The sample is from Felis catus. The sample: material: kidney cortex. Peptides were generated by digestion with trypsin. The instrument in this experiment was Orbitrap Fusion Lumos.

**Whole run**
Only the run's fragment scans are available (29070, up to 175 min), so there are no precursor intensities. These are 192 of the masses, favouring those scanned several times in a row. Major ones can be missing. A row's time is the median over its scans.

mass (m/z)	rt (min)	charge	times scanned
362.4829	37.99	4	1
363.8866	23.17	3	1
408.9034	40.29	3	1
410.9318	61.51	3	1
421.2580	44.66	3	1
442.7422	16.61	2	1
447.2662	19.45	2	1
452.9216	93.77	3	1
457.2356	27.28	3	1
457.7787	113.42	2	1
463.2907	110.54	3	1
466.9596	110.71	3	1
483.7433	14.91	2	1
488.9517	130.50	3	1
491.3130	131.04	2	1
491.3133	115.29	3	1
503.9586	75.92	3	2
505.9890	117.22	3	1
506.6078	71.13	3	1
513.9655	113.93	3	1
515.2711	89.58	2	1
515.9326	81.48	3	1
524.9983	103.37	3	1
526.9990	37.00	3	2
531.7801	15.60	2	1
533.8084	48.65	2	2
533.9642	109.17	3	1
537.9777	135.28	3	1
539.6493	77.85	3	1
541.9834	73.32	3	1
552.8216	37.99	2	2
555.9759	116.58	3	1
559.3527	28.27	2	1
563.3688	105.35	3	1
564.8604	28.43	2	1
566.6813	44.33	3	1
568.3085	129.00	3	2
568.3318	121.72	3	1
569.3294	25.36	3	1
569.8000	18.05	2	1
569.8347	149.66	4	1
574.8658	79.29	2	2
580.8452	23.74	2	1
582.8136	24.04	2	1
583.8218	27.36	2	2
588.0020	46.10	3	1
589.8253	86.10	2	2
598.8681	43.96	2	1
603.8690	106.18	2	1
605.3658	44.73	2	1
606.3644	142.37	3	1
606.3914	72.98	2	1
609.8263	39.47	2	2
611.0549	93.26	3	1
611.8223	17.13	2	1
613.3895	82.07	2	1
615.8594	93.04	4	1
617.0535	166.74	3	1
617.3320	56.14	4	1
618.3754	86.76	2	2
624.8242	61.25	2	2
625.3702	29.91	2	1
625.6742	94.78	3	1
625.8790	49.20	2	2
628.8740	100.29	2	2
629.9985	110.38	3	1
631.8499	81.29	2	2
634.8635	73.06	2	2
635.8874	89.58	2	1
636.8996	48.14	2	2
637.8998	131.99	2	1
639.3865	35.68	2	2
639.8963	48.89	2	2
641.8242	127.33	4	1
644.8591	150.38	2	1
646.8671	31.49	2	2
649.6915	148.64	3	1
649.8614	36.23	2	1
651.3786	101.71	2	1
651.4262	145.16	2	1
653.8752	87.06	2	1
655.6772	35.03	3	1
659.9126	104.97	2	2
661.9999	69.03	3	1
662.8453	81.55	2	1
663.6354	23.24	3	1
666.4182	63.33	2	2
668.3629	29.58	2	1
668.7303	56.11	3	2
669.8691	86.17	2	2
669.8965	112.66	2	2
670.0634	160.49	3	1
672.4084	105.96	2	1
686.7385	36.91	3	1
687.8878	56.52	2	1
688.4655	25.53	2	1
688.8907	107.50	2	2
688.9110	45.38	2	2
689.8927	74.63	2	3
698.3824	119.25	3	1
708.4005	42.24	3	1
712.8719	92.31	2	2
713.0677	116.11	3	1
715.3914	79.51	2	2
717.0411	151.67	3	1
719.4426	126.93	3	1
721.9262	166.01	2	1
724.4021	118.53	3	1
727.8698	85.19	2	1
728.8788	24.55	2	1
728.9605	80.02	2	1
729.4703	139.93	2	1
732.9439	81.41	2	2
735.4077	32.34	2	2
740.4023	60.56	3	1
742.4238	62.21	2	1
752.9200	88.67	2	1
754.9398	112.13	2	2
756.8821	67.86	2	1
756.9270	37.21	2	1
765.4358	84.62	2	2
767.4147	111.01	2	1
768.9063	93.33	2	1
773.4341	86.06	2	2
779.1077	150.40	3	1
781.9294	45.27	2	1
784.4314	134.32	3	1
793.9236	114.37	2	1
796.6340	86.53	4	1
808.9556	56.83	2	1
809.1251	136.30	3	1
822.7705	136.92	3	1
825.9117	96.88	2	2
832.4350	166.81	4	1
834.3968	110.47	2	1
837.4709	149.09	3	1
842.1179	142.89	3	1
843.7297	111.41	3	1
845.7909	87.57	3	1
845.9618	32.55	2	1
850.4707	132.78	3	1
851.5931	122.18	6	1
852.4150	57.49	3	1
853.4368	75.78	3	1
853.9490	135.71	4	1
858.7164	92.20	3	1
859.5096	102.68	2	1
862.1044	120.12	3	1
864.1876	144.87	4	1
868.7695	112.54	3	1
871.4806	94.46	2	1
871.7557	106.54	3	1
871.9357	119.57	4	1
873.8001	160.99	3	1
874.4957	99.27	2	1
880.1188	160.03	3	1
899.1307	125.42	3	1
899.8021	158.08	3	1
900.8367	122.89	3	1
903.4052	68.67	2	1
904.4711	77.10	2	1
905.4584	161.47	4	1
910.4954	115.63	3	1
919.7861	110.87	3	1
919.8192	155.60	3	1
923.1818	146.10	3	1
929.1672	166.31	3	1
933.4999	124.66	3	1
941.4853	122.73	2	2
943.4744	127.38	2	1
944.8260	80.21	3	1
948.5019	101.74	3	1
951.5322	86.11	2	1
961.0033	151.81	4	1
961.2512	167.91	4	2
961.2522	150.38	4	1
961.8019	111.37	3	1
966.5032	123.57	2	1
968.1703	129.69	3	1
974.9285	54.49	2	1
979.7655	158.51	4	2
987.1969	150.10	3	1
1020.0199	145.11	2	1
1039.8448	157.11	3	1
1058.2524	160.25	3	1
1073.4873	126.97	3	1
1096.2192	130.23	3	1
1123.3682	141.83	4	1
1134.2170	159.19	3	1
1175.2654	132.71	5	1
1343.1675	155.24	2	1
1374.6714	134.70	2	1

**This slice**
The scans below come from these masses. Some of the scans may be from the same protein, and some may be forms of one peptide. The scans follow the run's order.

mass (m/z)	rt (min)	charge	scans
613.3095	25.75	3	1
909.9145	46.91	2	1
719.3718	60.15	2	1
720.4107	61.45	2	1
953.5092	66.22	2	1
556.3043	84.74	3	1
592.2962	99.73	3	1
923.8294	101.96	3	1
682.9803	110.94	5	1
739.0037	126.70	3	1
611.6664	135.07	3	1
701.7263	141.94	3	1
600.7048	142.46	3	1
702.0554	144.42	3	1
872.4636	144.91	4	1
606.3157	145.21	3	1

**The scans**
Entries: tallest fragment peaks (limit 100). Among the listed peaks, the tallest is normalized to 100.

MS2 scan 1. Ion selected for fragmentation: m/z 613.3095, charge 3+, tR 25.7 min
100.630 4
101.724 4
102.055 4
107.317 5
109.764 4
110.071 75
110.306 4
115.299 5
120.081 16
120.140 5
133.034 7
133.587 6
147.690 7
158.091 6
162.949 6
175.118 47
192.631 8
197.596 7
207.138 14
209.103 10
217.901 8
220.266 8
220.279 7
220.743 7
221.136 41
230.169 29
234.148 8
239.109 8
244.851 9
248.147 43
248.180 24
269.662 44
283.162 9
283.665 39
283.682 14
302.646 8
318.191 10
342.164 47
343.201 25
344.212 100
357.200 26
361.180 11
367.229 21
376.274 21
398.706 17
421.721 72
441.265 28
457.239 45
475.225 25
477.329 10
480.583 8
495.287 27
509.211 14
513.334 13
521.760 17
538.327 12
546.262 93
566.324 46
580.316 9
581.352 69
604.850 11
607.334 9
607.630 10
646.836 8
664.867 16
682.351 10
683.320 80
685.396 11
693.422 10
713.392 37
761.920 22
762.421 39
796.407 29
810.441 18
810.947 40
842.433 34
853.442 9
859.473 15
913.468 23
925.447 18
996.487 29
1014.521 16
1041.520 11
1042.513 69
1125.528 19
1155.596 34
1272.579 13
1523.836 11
Annotation: y5 at 546.26 | y6 at 683.32 | immonium H at 110.07 | b5 2+ at 421.72 | b7 at 1042.51 | y6 2+ at 342.16 | y1 at 175.12 | b3 at 566.32 | b6 2+ at 457.24 | b2 2+ at 248.15 | b3 2+ at 283.67 | b4 at 713.39 | b5 at 842.43 | b8 at 1155.60 | y7 at 796.41 | intact tag at 230.17 | y9 at 996.49 | b2 at 495.29 | b4 2+ at 357.20 | y4 at 475.23 | b6 at 913.47 | b1 at 367.23 | y10 at 1125.53 | y8 at 925.45 | y7 2+ at 398.71 | b7 2+ at 521.76 | immonium F at 120.08 | a7 at 1014.52 | a3 at 538.33 | a4 at 685.40 | y3 at 361.18 | int HA at 209.10 | b10 2+ at 682.35 | p-NH3 3+ at 607.63 | b9 2+ at 646.84 | y1-NH3 at 158.09 | immonium E at 102.06
Assignment: [TMT6plex]-HQAFEAELHANADR
Posterior probability: 0.99

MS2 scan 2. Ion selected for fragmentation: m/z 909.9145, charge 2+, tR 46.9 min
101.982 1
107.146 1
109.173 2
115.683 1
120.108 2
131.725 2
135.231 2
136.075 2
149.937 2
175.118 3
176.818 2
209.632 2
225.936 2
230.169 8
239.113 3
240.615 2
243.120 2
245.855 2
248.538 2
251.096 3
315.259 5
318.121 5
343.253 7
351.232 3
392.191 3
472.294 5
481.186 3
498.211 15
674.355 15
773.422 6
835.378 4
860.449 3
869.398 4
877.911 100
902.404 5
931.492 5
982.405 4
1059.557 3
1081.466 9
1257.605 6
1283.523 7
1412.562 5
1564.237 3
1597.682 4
Annotation: p-CH4SO 2+ at 877.91 | b4 at 674.36 | y3 at 498.21 | y9-CH4SO at 1081.47 | intact tag at 230.17 | y11-CH4SO at 1283.52 | b1 at 343.25 | b5 at 773.42 | b10-CH4SO at 1257.61 | a1 at 315.26 | b2 at 472.29 | y12-CH4SO at 1412.56 | b7 at 931.49 | y2-NH3 at 318.12 | y8-CH4SO at 982.41 | b8 at 1059.56 | y1 at 175.12 | b6 at 860.45 | y3-NH3 at 481.19 | immonium Y at 136.08
Assignment: [TMT6plex]-LESDVSAQM[Oxidation]DYC[Carbamidomethyl]R
Posterior probability: 0.99

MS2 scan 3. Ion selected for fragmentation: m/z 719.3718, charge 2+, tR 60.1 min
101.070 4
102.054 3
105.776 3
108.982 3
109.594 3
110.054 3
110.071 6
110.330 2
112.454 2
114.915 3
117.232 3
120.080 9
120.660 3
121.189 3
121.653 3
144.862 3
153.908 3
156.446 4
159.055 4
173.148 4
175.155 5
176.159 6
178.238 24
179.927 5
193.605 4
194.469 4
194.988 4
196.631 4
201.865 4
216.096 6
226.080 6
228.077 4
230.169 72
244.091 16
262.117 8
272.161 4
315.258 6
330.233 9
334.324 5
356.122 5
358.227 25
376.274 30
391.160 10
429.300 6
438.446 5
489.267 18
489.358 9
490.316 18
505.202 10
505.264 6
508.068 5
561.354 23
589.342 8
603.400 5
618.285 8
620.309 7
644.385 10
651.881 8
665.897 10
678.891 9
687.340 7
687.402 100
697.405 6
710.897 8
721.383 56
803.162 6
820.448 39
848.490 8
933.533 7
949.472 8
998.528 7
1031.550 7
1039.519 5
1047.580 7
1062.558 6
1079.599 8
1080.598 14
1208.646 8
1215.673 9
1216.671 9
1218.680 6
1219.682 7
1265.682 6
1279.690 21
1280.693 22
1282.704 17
Annotation: intact tag at 230.17 | y4 at 721.38 | y5 at 820.45 | y1 at 376.27 | y3 at 561.35 | b2 at 244.09 | b3 at 391.16 | b4 at 505.20 | immonium F at 120.08 | b5 at 618.29 | y6 at 933.53 | y7 at 1047.58 | a2 at 216.10 | b2-H2O at 226.08 | immonium Q at 101.07 | immonium E at 102.05
Assignment: NEFNLVC[Carbamidomethyl]GQK[TMT6plex]
Posterior probability: 0.99

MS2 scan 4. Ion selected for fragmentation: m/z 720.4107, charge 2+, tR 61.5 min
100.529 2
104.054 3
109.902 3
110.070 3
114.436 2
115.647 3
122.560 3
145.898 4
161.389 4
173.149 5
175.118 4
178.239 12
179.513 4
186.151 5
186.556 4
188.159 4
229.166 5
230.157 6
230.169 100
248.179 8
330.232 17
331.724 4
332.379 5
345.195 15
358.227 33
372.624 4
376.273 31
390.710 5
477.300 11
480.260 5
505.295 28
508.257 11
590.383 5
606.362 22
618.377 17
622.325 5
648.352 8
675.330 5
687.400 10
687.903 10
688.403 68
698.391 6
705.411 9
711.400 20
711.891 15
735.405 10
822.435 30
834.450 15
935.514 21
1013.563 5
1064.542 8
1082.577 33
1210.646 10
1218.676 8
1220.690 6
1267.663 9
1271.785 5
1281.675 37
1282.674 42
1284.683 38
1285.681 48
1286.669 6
Annotation: intact tag at 230.17 | y7 at 1082.58 | b1 at 358.23 | y1 at 376.27 | y5 at 822.44 | b2 at 505.30 | y3 at 606.36 | p-H2O 2+ at 711.40 | b3 at 618.38 | a1 at 330.23 | b5 at 834.45 | p-NH3 2+ at 711.89 | a2 at 477.30 | y4 at 735.41 | b4-H2O at 687.40 | b4 at 705.41 | b7 at 1064.54 | a3 at 590.38
Assignment: [TMT6plex]-QFLSETEK[TMT6plex]
Posterior probability: 0.99

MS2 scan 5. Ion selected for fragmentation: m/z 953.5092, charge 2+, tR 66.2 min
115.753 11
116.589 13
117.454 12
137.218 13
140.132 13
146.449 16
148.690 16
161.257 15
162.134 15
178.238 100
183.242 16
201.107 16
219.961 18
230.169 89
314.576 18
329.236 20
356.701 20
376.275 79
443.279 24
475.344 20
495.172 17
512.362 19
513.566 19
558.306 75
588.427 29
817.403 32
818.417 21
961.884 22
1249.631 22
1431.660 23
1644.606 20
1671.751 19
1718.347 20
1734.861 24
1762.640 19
Annotation: intact tag at 230.17 | y1 at 376.28 | b3 at 558.31 | b5 at 817.40 | y3 at 588.43 | b2 at 443.28 | b11 at 1431.66 | y9 at 1249.63 | y2 at 475.34 | b1 at 329.24
Assignment: [TMT6plex]-VNDVC[Carbamidomethyl]SNGQDLVK[TMT6plex]
Posterior probability: 0.99

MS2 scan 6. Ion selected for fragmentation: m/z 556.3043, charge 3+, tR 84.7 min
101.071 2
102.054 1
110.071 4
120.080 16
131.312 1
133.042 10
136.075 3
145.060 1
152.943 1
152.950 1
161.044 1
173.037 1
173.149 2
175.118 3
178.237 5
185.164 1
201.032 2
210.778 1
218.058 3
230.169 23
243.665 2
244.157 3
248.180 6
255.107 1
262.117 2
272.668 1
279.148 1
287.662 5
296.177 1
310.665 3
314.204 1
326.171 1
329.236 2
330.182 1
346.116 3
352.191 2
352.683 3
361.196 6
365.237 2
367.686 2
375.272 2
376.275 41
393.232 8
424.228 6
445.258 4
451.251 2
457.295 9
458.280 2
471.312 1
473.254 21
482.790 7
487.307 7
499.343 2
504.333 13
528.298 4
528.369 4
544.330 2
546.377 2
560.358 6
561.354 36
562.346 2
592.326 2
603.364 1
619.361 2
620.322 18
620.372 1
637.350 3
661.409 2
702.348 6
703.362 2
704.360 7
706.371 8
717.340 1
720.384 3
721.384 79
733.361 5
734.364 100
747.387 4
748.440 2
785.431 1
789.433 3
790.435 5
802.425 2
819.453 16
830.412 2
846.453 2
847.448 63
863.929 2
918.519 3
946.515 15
Against scan 3, the neutral mass is about 229.16 Da heavier. Recurring here: scan 3's y1, y3 and y4. Moved by the same mass: that scan's b2 to 473.25, b3 to 620.32, b4 to 734.36, b5 to 847.45.
Annotation: b4 at 734.36 | y4 at 721.38 | b5 at 847.45 | y1 at 376.28 | y3 at 561.35 | intact tag at 230.17 | b2 at 473.25 | b3 at 620.32 | immonium F at 120.08 | a5 at 819.45 | b6 at 946.52 | y2 at 504.33 | immonium C(cam) at 133.04 | a4 at 706.37 | y4-NH3 at 704.36 | y2-NH3 at 487.31 | y4 2+ at 361.20 | a2 at 445.26 | int C[Carbamidomethyl]G at 218.06 | a6 at 918.52 | y2-NH3 2+ at 244.16 | int C[Carbamidomethyl]GQ at 346.12 | y4-NH3 2+ at 352.68 | int FN at 262.12 | a3 at 592.33 | immonium Q at 101.07 | y3-NH3 at 544.33 | b4-NH3 at 717.34 | immonium E at 102.05 | y3-NH3 2+ at 272.67
Assignment: [TMT6plex]-NEFNLVC[Carbamidomethyl]GQK[TMT6plex]
Posterior probability: 0.99

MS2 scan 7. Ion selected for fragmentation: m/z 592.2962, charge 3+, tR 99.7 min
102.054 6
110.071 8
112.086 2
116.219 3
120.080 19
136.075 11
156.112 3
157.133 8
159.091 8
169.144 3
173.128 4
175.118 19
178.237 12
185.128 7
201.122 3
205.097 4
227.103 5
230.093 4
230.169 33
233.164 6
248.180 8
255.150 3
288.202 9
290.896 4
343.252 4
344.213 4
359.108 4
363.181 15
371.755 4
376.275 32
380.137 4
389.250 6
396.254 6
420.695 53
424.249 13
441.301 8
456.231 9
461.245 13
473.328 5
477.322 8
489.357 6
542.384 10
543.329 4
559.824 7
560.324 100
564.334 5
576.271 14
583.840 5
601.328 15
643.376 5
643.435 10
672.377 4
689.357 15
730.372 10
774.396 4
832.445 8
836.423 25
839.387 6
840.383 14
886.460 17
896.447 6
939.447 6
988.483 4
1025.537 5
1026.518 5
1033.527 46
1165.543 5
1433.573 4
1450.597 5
Annotation: b5 2+ at 420.70 | intact tag at 230.17 | y7 at 836.42 | y1 at 175.12 | immonium F at 120.08 | b4 2+ at 363.18 | y6 at 689.36 | y5 at 576.27 | b5 at 840.38 | y4 at 461.25 | b2 at 424.25 | immonium W at 159.09 | immonium H at 110.07 | b6 at 939.45 | a2 at 396.25 | y10 at 1165.54 | immonium R-NH3 at 112.09
Assignment: [TMT6plex]-GHWDDVFLDSAQR
Posterior probability: 0.99

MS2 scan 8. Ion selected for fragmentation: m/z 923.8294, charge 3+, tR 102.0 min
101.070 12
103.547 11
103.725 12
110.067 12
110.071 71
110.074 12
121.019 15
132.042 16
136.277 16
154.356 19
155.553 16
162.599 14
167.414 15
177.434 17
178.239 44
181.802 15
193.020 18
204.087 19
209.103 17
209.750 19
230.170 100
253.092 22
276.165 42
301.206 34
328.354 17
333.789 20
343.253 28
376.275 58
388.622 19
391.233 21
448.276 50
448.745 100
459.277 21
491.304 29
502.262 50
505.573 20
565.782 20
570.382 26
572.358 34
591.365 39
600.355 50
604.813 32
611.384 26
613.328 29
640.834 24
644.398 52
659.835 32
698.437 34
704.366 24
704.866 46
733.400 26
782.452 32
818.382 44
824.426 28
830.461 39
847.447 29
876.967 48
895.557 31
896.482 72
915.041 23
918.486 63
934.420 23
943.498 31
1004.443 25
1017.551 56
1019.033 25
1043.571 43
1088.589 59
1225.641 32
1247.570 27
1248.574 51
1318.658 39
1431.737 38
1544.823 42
Annotation: intact tag at 230.17 | immonium H at 110.07 | y6 at 918.49 | y8 at 1088.59 | y1 at 376.28 | y7 at 1017.55 | b15 2+ at 876.97 | b13 at 1544.82 | b11 at 1318.66 | b6 at 830.46 | b12 at 1431.74 | b3 at 572.36 | y9 at 1225.64 | y9-NH3 2+ at 604.81 | y2 at 491.30 | y9 2+ at 613.33 | y5 at 847.45 | y4 at 733.40 | b18 2+ at 1019.03 | b2 at 459.28 | immonium Q at 101.07
Assignment: [TMT6plex]-QTIGNSC[Carbamidomethyl]GTIGLIHAVANNQDK[TMT6plex]
Posterior probability: 0.99

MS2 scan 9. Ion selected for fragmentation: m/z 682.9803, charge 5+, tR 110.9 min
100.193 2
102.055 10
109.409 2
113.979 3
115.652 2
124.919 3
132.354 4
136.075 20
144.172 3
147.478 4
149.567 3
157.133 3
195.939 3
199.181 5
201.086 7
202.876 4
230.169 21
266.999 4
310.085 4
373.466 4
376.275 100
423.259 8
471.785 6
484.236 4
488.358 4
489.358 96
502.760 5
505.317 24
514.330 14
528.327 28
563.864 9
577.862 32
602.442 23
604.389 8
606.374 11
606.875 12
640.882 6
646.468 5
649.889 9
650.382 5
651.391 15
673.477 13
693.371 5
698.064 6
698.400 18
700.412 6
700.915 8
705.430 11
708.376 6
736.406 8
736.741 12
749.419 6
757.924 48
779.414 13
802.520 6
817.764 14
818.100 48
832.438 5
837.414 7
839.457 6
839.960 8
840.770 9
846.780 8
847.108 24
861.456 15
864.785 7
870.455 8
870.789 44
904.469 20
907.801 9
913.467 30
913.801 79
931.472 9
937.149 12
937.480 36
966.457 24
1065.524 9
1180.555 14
Annotation: y1 at 376.28 | y2 at 489.36 | b19 3+ isotope at 913.80 | b10 2+ at 757.92 | b20 3+ isotope at 937.48 | b6 2+ at 577.86 | b19 3+ at 913.47 | b5 2+ at 528.33 | y3 at 602.44 | intact tag at 230.17 | immonium Y at 136.08 | b16 3+ at 817.76 | y4 at 673.48 | b7 2+ isotope at 606.88 | b14 3+ isotope at 736.74 | b20 3+ at 937.15 | b7 2+ at 606.37 | immonium E at 102.06 | b8 2+ at 649.89 | b11 2+ isotope at 839.96 | b17 3+ at 846.78 | b18 3+ at 870.46 | b9 2+ isotope at 700.92 | b3 2+ at 423.26 | b14 3+ at 736.41 | int AE at 201.09 | y5 at 802.52 | b13 3+ at 698.06 | b11 2+ at 839.46 | b4 2+ at 471.79 | b8-H2O 2+ at 640.88 | b10-NH3 2+ at 749.42 | b9 2+ at 700.41 | int DYGK[TMT6plex] at 693.37
Assignment: [TMT6plex]-EK[TMT6plex]EPIVGSTDYGK[TMT6plex]DEDSAEALLK[TMT6plex]
Posterior probability: 0.99

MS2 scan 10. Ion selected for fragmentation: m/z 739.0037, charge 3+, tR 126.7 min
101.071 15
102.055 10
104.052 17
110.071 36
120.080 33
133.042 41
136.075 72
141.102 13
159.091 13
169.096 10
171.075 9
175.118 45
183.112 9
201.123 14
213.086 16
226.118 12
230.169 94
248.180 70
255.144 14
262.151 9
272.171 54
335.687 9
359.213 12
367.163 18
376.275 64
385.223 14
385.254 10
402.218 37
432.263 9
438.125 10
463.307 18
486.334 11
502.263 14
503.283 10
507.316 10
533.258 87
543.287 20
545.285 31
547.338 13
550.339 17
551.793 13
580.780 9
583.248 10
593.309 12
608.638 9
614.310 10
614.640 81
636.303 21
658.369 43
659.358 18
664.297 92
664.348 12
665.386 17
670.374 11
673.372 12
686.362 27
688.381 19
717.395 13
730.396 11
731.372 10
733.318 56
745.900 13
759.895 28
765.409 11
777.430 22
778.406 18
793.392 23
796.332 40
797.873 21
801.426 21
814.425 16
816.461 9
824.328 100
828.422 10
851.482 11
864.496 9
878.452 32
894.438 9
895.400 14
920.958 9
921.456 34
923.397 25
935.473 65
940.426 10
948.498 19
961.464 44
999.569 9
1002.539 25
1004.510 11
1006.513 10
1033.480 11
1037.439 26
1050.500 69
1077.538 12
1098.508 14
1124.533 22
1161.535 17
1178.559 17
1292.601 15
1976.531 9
Annotation: b5 at 824.33 | intact tag at 230.17 | b4 at 664.30 | b3 at 533.26 | immonium Y at 136.08 | y9 at 1050.50 | y8 at 935.47 | y2 at 272.17 | y1 at 175.12 | y5 at 658.37 | immonium C(cam) at 133.04 | a5 at 796.33 | b2 at 402.22 | y7 at 878.45 | y4 at 545.29 | b7 at 1037.44 | b6 at 923.40 | a4 at 636.30 | y10 at 1178.56 | y10-NH3 at 1161.54 | immonium M at 104.05 | y11 at 1292.60 | immonium Q at 101.07 | a6 at 895.40 | y2-NH3 at 255.14 | y9-NH3 at 1033.48 | y3 at 385.25
Assignment: [TMT6plex]-GDMMC[Carbamidomethyl]VNQN[Deamidated]GGYLC[Carbamidomethyl]IPR
Posterior probability: 0.99

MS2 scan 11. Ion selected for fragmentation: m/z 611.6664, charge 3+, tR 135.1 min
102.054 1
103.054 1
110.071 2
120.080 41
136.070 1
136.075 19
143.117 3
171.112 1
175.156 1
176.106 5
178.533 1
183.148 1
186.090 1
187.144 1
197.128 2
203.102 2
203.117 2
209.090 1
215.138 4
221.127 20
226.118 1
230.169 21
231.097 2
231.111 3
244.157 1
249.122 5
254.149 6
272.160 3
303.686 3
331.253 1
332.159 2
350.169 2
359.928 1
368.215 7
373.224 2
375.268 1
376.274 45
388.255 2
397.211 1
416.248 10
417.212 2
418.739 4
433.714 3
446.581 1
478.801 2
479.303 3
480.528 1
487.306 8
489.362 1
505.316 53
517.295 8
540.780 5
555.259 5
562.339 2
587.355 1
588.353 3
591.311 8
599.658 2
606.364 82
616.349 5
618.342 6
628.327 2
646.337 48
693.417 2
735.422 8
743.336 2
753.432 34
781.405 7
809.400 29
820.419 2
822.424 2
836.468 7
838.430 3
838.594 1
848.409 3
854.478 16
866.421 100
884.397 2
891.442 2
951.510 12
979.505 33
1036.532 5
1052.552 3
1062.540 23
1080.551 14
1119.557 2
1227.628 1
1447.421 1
Annotation: b5 at 866.42 | y3 at 606.36 | y2 at 505.32 | b3 at 646.34 | y1 at 376.27 | immonium F at 120.08 | y4 at 753.43 | b6 at 979.51 | b4 at 809.40 | b7-H2O at 1062.54 | intact tag at 230.17 | int TF-CO at 221.13 | immonium Y at 136.08 | y5 at 854.48 | b7 at 1080.55 | a6 at 951.51 | b1 at 416.25 | y4-H2O at 735.42 | y2-H2O at 487.31 | b2 at 517.30 | y5-H2O at 836.47 | y4-H2O 2+ at 368.22 | a4 at 781.41 | int GLT-H2O at 254.15 | a3 at 618.34 | int TF at 249.12 | int LT at 215.14 | y5-H2O 2+ at 418.74 | int GL-CO at 143.12 | y3-H2O at 588.35 | int TF-H2O at 231.11 | int GLT at 272.16 | b5-H2O at 848.41 | a5 at 838.43 | a7 at 1052.55 | y3 2+ at 303.69 | b3-H2O at 628.33 | int LT-H2O at 197.13 | a1 at 388.26 | int TFT-H2O at 332.16 | int TFT at 350.17 | int TE-CO at 203.10 | int TE at 231.10 | int LT-CO at 187.14 | b8 at 1227.63 | y2-H2O 2+ at 244.16 | int GL at 171.11 | immonium E at 102.05
Assignment: [TMT6plex]-WTEYGLTFTEK[TMT6plex]
Posterior probability: 0.99

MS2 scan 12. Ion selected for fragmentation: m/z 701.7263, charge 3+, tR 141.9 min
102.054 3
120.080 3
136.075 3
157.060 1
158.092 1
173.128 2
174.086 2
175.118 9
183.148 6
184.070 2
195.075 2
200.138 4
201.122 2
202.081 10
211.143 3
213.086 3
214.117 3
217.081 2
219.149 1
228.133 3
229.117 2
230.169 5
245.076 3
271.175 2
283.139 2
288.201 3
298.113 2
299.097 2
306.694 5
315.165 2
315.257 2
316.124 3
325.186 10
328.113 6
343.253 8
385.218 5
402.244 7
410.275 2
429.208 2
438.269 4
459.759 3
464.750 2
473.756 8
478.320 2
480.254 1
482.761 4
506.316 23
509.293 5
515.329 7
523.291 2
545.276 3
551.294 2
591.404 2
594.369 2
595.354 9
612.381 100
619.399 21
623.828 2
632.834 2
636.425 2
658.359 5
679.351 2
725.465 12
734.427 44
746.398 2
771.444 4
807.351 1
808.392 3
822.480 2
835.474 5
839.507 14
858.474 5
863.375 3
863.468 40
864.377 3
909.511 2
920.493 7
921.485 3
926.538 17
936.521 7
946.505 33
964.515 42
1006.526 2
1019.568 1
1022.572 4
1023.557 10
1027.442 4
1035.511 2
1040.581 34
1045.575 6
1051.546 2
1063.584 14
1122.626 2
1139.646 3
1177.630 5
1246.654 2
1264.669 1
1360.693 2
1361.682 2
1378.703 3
Annotation: y5 at 612.38 | b4 at 734.43 | b6 at 964.52 | b5 at 863.47 | y9 at 1040.58 | b6-H2O at 946.51 | b2 at 506.32 | b3 at 619.40 | y8 at 926.54 | y7 at 839.51 | b7 at 1063.58 | y6 at 725.47 | int NIP at 325.19 | y9-NH3 at 1023.56 | int NS at 202.08 | y5-NH3 at 595.35 | y1 at 175.12 | b1 at 343.25 | a6 at 936.52 | y3 at 402.24 | y4 at 515.33 | int IP-CO at 183.15 | b7-H2O at 1045.58 | y5 2+ at 306.69 | intact tag at 230.17 | b8 at 1177.63 | y3-NH3 at 385.22 | a5 at 835.47 | int NI-CO at 200.14 | int NIPI at 438.27 | y9-H2O at 1022.57 | int DE at 245.08 | int VN at 214.12 | b10 at 1378.70 | int NI at 228.13 | immonium E at 102.05 | int NSN at 316.12 | immonium Y at 136.08 | y2 at 288.20 | y10 at 1139.65 | int IP at 211.14 | int NSN-H2O at 298.11 | a3 at 591.40 | y10-NH3 at 1122.63 | a1 at 315.26 | a2 at 478.32 | y8-NH3 at 909.51 | int TVN at 315.17 | int DE-CO at 217.08 | int TV at 201.12 | int ID at 229.12 | int NS-CO at 174.09 | int TV-CO at 173.13 | int NSNI at 429.21 | y7-NH3 at 822.48 | b10-NH3 at 1361.68 | b9-H2O at 1246.65 | int NS-H2O at 184.07 | b10-H2O at 1360.69 | y2-NH3 at 271.18 | y1-NH3 at 158.09 | b9 at 1264.67
Assignment: [TMT6plex]-LYIDETVNSNIPINLR
Posterior probability: 0.99

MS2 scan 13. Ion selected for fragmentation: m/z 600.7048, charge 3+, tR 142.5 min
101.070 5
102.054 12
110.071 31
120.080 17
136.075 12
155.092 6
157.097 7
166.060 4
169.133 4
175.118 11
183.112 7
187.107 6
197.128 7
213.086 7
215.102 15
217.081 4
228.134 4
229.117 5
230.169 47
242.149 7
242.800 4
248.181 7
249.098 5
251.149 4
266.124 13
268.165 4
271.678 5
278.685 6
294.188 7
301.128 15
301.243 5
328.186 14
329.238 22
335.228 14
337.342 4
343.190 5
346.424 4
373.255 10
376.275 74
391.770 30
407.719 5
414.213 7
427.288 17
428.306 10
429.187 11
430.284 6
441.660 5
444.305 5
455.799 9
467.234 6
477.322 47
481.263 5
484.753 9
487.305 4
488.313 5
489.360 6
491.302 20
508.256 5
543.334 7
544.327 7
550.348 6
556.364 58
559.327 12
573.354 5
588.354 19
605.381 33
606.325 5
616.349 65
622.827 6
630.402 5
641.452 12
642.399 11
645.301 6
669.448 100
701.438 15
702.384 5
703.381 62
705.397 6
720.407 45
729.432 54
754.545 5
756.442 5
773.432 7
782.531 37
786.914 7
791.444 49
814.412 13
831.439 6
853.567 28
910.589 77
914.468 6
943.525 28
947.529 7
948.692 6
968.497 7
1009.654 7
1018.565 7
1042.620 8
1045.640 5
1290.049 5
Annotation: b4 at 669.45 | b7 at 910.59 | y1 at 376.28 | y4-NH3 at 703.38 | b3 at 556.36 | y5 at 791.44 | y2 at 477.32 | intact tag at 230.17 | y4 at 720.41 | b5 at 782.53 | y3 at 605.38 | b6 at 853.57 | b1 at 329.24 | y3-NH3 at 588.35 | a4 at 641.45 | b2 at 428.31 | b8 at 1009.65 | y5-H2O at 773.43 | y7 at 947.53 | int GV at 157.10 | y3-H2O 2+ at 294.19 | y8 at 1018.57 | int QL at 242.15 | immonium Q at 101.07 | a1 at 301.24 | int VQ at 228.13
Assignment: [TMT6plex]-VVQLLAGVADQTK[TMT6plex]
Posterior probability: 0.99

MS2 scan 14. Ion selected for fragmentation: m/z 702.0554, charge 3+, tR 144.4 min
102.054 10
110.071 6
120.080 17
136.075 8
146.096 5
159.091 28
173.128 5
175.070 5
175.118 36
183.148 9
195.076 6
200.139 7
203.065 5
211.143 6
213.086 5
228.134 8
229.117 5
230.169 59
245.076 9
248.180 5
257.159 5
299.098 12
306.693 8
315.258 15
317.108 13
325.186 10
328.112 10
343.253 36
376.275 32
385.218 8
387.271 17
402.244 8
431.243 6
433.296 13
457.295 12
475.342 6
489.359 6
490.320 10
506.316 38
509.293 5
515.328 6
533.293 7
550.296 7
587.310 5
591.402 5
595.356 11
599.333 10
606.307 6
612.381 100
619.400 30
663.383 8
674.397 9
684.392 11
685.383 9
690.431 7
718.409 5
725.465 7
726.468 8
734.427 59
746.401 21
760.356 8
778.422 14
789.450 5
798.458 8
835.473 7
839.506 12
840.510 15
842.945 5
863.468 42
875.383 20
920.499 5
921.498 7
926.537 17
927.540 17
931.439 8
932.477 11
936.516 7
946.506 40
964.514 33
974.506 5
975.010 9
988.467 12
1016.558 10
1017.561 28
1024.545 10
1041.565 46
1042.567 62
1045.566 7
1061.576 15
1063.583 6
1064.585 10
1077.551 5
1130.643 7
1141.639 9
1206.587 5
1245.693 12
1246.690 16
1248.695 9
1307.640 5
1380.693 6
Compared with scan 12, the neutral mass is about 0.99 Da heavier. The peaks in common include scan 12's y1, y3, y4, y5, y5 2+, y6, y7 and y8. Moved by the same mass: that scan's y9 to 1041.57.
Annotation: y5 at 612.38 | intact tag at 230.17 | b4 at 734.43 | y9 at 1041.57 | b5 at 863.47 | b6-H2O at 946.51 | b2 at 506.32 | b1 at 343.25 | y1 at 175.12 | b6 at 964.51 | b3 at 619.40 | y8 isotope at 927.54 | y8 at 926.54 | a1 at 315.26 | int N[Deamidated]SN at 317.11 | y7 at 839.51 | int N[Deamidated]SN-H2O at 299.10 | y5-NH3 at 595.36 | immonium E at 102.05 | int NIP at 325.19 | y9-NH3 at 1024.55 | int DE at 245.08 | int IP-CO at 183.15 | y5 2+ at 306.69 | y3 at 402.24 | immonium Y at 136.08 | y3-NH3 at 385.22 | int NI at 228.13 | a6 at 936.52 | int NI-CO at 200.14 | a5 at 835.47 | b7-H2O at 1045.57 | y6 at 725.47 | b7 at 1063.58 | int IP at 211.14 | y4 at 515.33 | int ID at 229.12 | a3 at 591.40 | int N[Deamidated]S-CO at 175.07 | int N[Deamidated]S at 203.07
Assignment: [TMT6plex]-LYIDETVN[Deamidated]SNIPINLR
Posterior probability: 0.98

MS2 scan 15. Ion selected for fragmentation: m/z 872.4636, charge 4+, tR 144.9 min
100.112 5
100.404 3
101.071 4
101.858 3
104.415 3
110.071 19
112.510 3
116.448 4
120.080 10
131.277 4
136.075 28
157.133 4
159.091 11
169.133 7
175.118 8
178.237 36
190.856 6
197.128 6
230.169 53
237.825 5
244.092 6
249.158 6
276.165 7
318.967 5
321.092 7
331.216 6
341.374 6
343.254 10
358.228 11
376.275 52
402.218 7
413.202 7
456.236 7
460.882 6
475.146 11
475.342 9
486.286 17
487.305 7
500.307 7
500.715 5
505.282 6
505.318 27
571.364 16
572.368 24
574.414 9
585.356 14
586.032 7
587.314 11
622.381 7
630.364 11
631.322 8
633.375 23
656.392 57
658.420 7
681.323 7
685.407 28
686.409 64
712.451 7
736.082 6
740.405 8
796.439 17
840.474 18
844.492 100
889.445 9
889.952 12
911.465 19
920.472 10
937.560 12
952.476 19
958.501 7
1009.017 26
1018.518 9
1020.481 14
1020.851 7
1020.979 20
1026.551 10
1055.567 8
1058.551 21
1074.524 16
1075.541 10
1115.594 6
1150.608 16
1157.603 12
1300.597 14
Annotation: b4 at 656.39 | intact tag at 230.17 | y1 at 376.28 | immonium Y at 136.08 | y2 at 505.32 | b14 2+ at 1009.02 | y3 at 633.38 | b15 2+ at 1058.55 | y5 at 911.47 | b13 2+ at 952.48 | b2 at 486.29 | y4 at 796.44 | b17 2+ at 1150.61 | y6 at 1074.52 | b3 at 585.36 | int PM[Oxidation]DD at 475.15 | b1 at 358.23 | y2-H2O at 487.31 | y5 2+ at 456.24 | immonium Q at 101.07
Assignment: [TMT6plex]-QQVAPM[Oxidation]DDETGK[TMT6plex]ELVLALYDYQEK[TMT6plex]
Posterior probability: 0.99

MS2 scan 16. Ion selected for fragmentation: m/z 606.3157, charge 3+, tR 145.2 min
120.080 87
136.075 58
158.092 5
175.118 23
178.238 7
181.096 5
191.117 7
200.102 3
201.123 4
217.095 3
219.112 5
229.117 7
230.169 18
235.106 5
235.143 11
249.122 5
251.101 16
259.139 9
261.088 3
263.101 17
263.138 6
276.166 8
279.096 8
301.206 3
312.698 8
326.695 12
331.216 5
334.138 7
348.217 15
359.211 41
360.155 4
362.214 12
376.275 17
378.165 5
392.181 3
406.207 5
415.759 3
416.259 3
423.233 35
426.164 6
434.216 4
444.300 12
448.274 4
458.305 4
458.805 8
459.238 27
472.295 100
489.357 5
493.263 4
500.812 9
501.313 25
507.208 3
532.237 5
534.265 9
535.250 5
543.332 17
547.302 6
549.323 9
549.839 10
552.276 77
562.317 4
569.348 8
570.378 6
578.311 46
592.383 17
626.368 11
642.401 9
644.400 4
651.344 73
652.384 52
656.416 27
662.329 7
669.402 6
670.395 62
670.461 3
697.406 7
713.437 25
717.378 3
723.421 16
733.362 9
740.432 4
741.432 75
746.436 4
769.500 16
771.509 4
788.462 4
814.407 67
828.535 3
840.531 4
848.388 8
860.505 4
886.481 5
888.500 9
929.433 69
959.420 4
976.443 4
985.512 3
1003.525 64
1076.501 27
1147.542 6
Annotation: b2 at 472.30 | immonium F at 120.08 | y4 at 552.28 | b5 at 741.43 | y5 at 651.34 | y7 at 929.43 | y6 at 814.41 | b7 at 1003.53 | b4 at 670.40 | immonium Y at 136.08 | b4-H2O at 652.38 | b1 at 359.21 | y3 at 423.23 | y8 at 1076.50 | a5 at 713.44 | y1 at 175.12 | intact tag at 230.17 | int FD at 263.10 | b5-H2O at 723.42 | int DY-CO at 251.10 | a2 at 444.30 | int YV-CO at 235.14 | y2-NH3 at 259.14 | a4 at 642.40 | b6 at 888.50 | y4-H2O at 534.27 | int DY at 279.10 | y2 at 276.17 | b3 at 569.35 | int AF-CO at 191.12 | int AFD at 334.14 | int VE at 229.12 | y9 at 1147.54 | int YV at 263.14 | int FDY at 426.16 | y3-NH3 at 406.21 | int FT at 249.12 | a1 at 331.22 | int AF at 219.11 | y1-NH3 at 158.09 | int DYV at 378.17 | int FD-CO at 235.11 | y4-NH3 at 535.25 | int PTAFD at 532.24 | int VE-CO at 201.12 | a6 at 860.51 | b7-H2O at 985.51 | int DYVE at 507.21 | int YVE at 392.18
Assignment: [TMT6plex]-ELPTAFDYVEFTR
Posterior probability: 0.99
Probable second peptide in the scan: [TMT6plex]-VVDLLAQDADIVC[Carbamidomethyl]R (3+, m/z 606.00): y3 at 434.22 | b3 at 543.33 | y4 at 547.30 | b4 at 656.42 | y5 at 662.33 | y6 at 733.36 | b5 at 769.50 | b6 at 840.53 | y7 at 848.39 | y8 at 976.44

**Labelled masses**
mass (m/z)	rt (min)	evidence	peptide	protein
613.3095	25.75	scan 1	[TMT6plex]-HQAFEAELHANADR	SPTAN1
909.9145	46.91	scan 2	[TMT6plex]-LESDVSAQM[Oxidation]DYC[Carbamidomethyl]R	FGB
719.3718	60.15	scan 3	NEFNLVC[Carbamidomethyl]GQK[TMT6plex]	SLC22A13
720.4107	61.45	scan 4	[TMT6plex]-QFLSETEK[TMT6plex]	UCHL1
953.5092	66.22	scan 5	[TMT6plex]-VNDVC[Carbamidomethyl]SNGQDLVK[TMT6plex]	SPTAN1
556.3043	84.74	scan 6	[TMT6plex]-NEFNLVC[Carbamidomethyl]GQK[TMT6plex]	SLC22A13
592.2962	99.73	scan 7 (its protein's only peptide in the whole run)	[TMT6plex]-GHWDDVFLDSAQR	RPAP3 (rests on one peptide)
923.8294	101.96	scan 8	[TMT6plex]-QTIGNSC[Carbamidomethyl]GTIGLIHAVANNQDK[TMT6plex]	UCHL1
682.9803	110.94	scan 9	[TMT6plex]-EK[TMT6plex]EPIVGSTDYGK[TMT6plex]DEDSAEALLK[TMT6plex]	SPTAN1
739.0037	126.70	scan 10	[TMT6plex]-GDMMC[Carbamidomethyl]VNQN[Deamidated]GGYLC[Carbamidomethyl]IPR	FBLN5
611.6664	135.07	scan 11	[TMT6plex]-WTEYGLTFTEK[TMT6plex]	VDAC2
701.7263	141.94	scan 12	[TMT6plex]-LYIDETVNSNIPINLR	FGB
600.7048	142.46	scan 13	[TMT6plex]-VVQLLAGVADQTK[TMT6plex]	SLC25A12
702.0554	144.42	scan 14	[TMT6plex]-LYIDETVN[Deamidated]SNIPINLR	FGB
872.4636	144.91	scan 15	[TMT6plex]-QQVAPM[Oxidation]DDETGK[TMT6plex]ELVLALYDYQEK[TMT6plex]	SPTAN1
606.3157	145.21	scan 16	[TMT6plex]-ELPTAFDYVEFTR	SPTAN1

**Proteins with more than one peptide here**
- Scans 1, 5, 9, 15 and 16: 5 peptides of Spectrin alpha, non-erythrocytic 1 (SPTAN1, A0ABI8AFX9). These scans cover residues 908-930, 958-981, 1592-1605, 1926-1938 and 2455-2467 of its 2472 residues.
- Scans 2, 12 and 14: 2 peptides of Fibrinogen beta chain (FGB, A0ABI7Z0Z5). These scans cover residues 221-236 and 252-264 of its 531 residues.
- Scans 4 and 8: 2 peptides of Ubiquitin carboxyl-terminal hydrolase (UCHL1, A0ABI7ZPN9). These scans cover residues 208-229 and 240-247 of its 347 residues.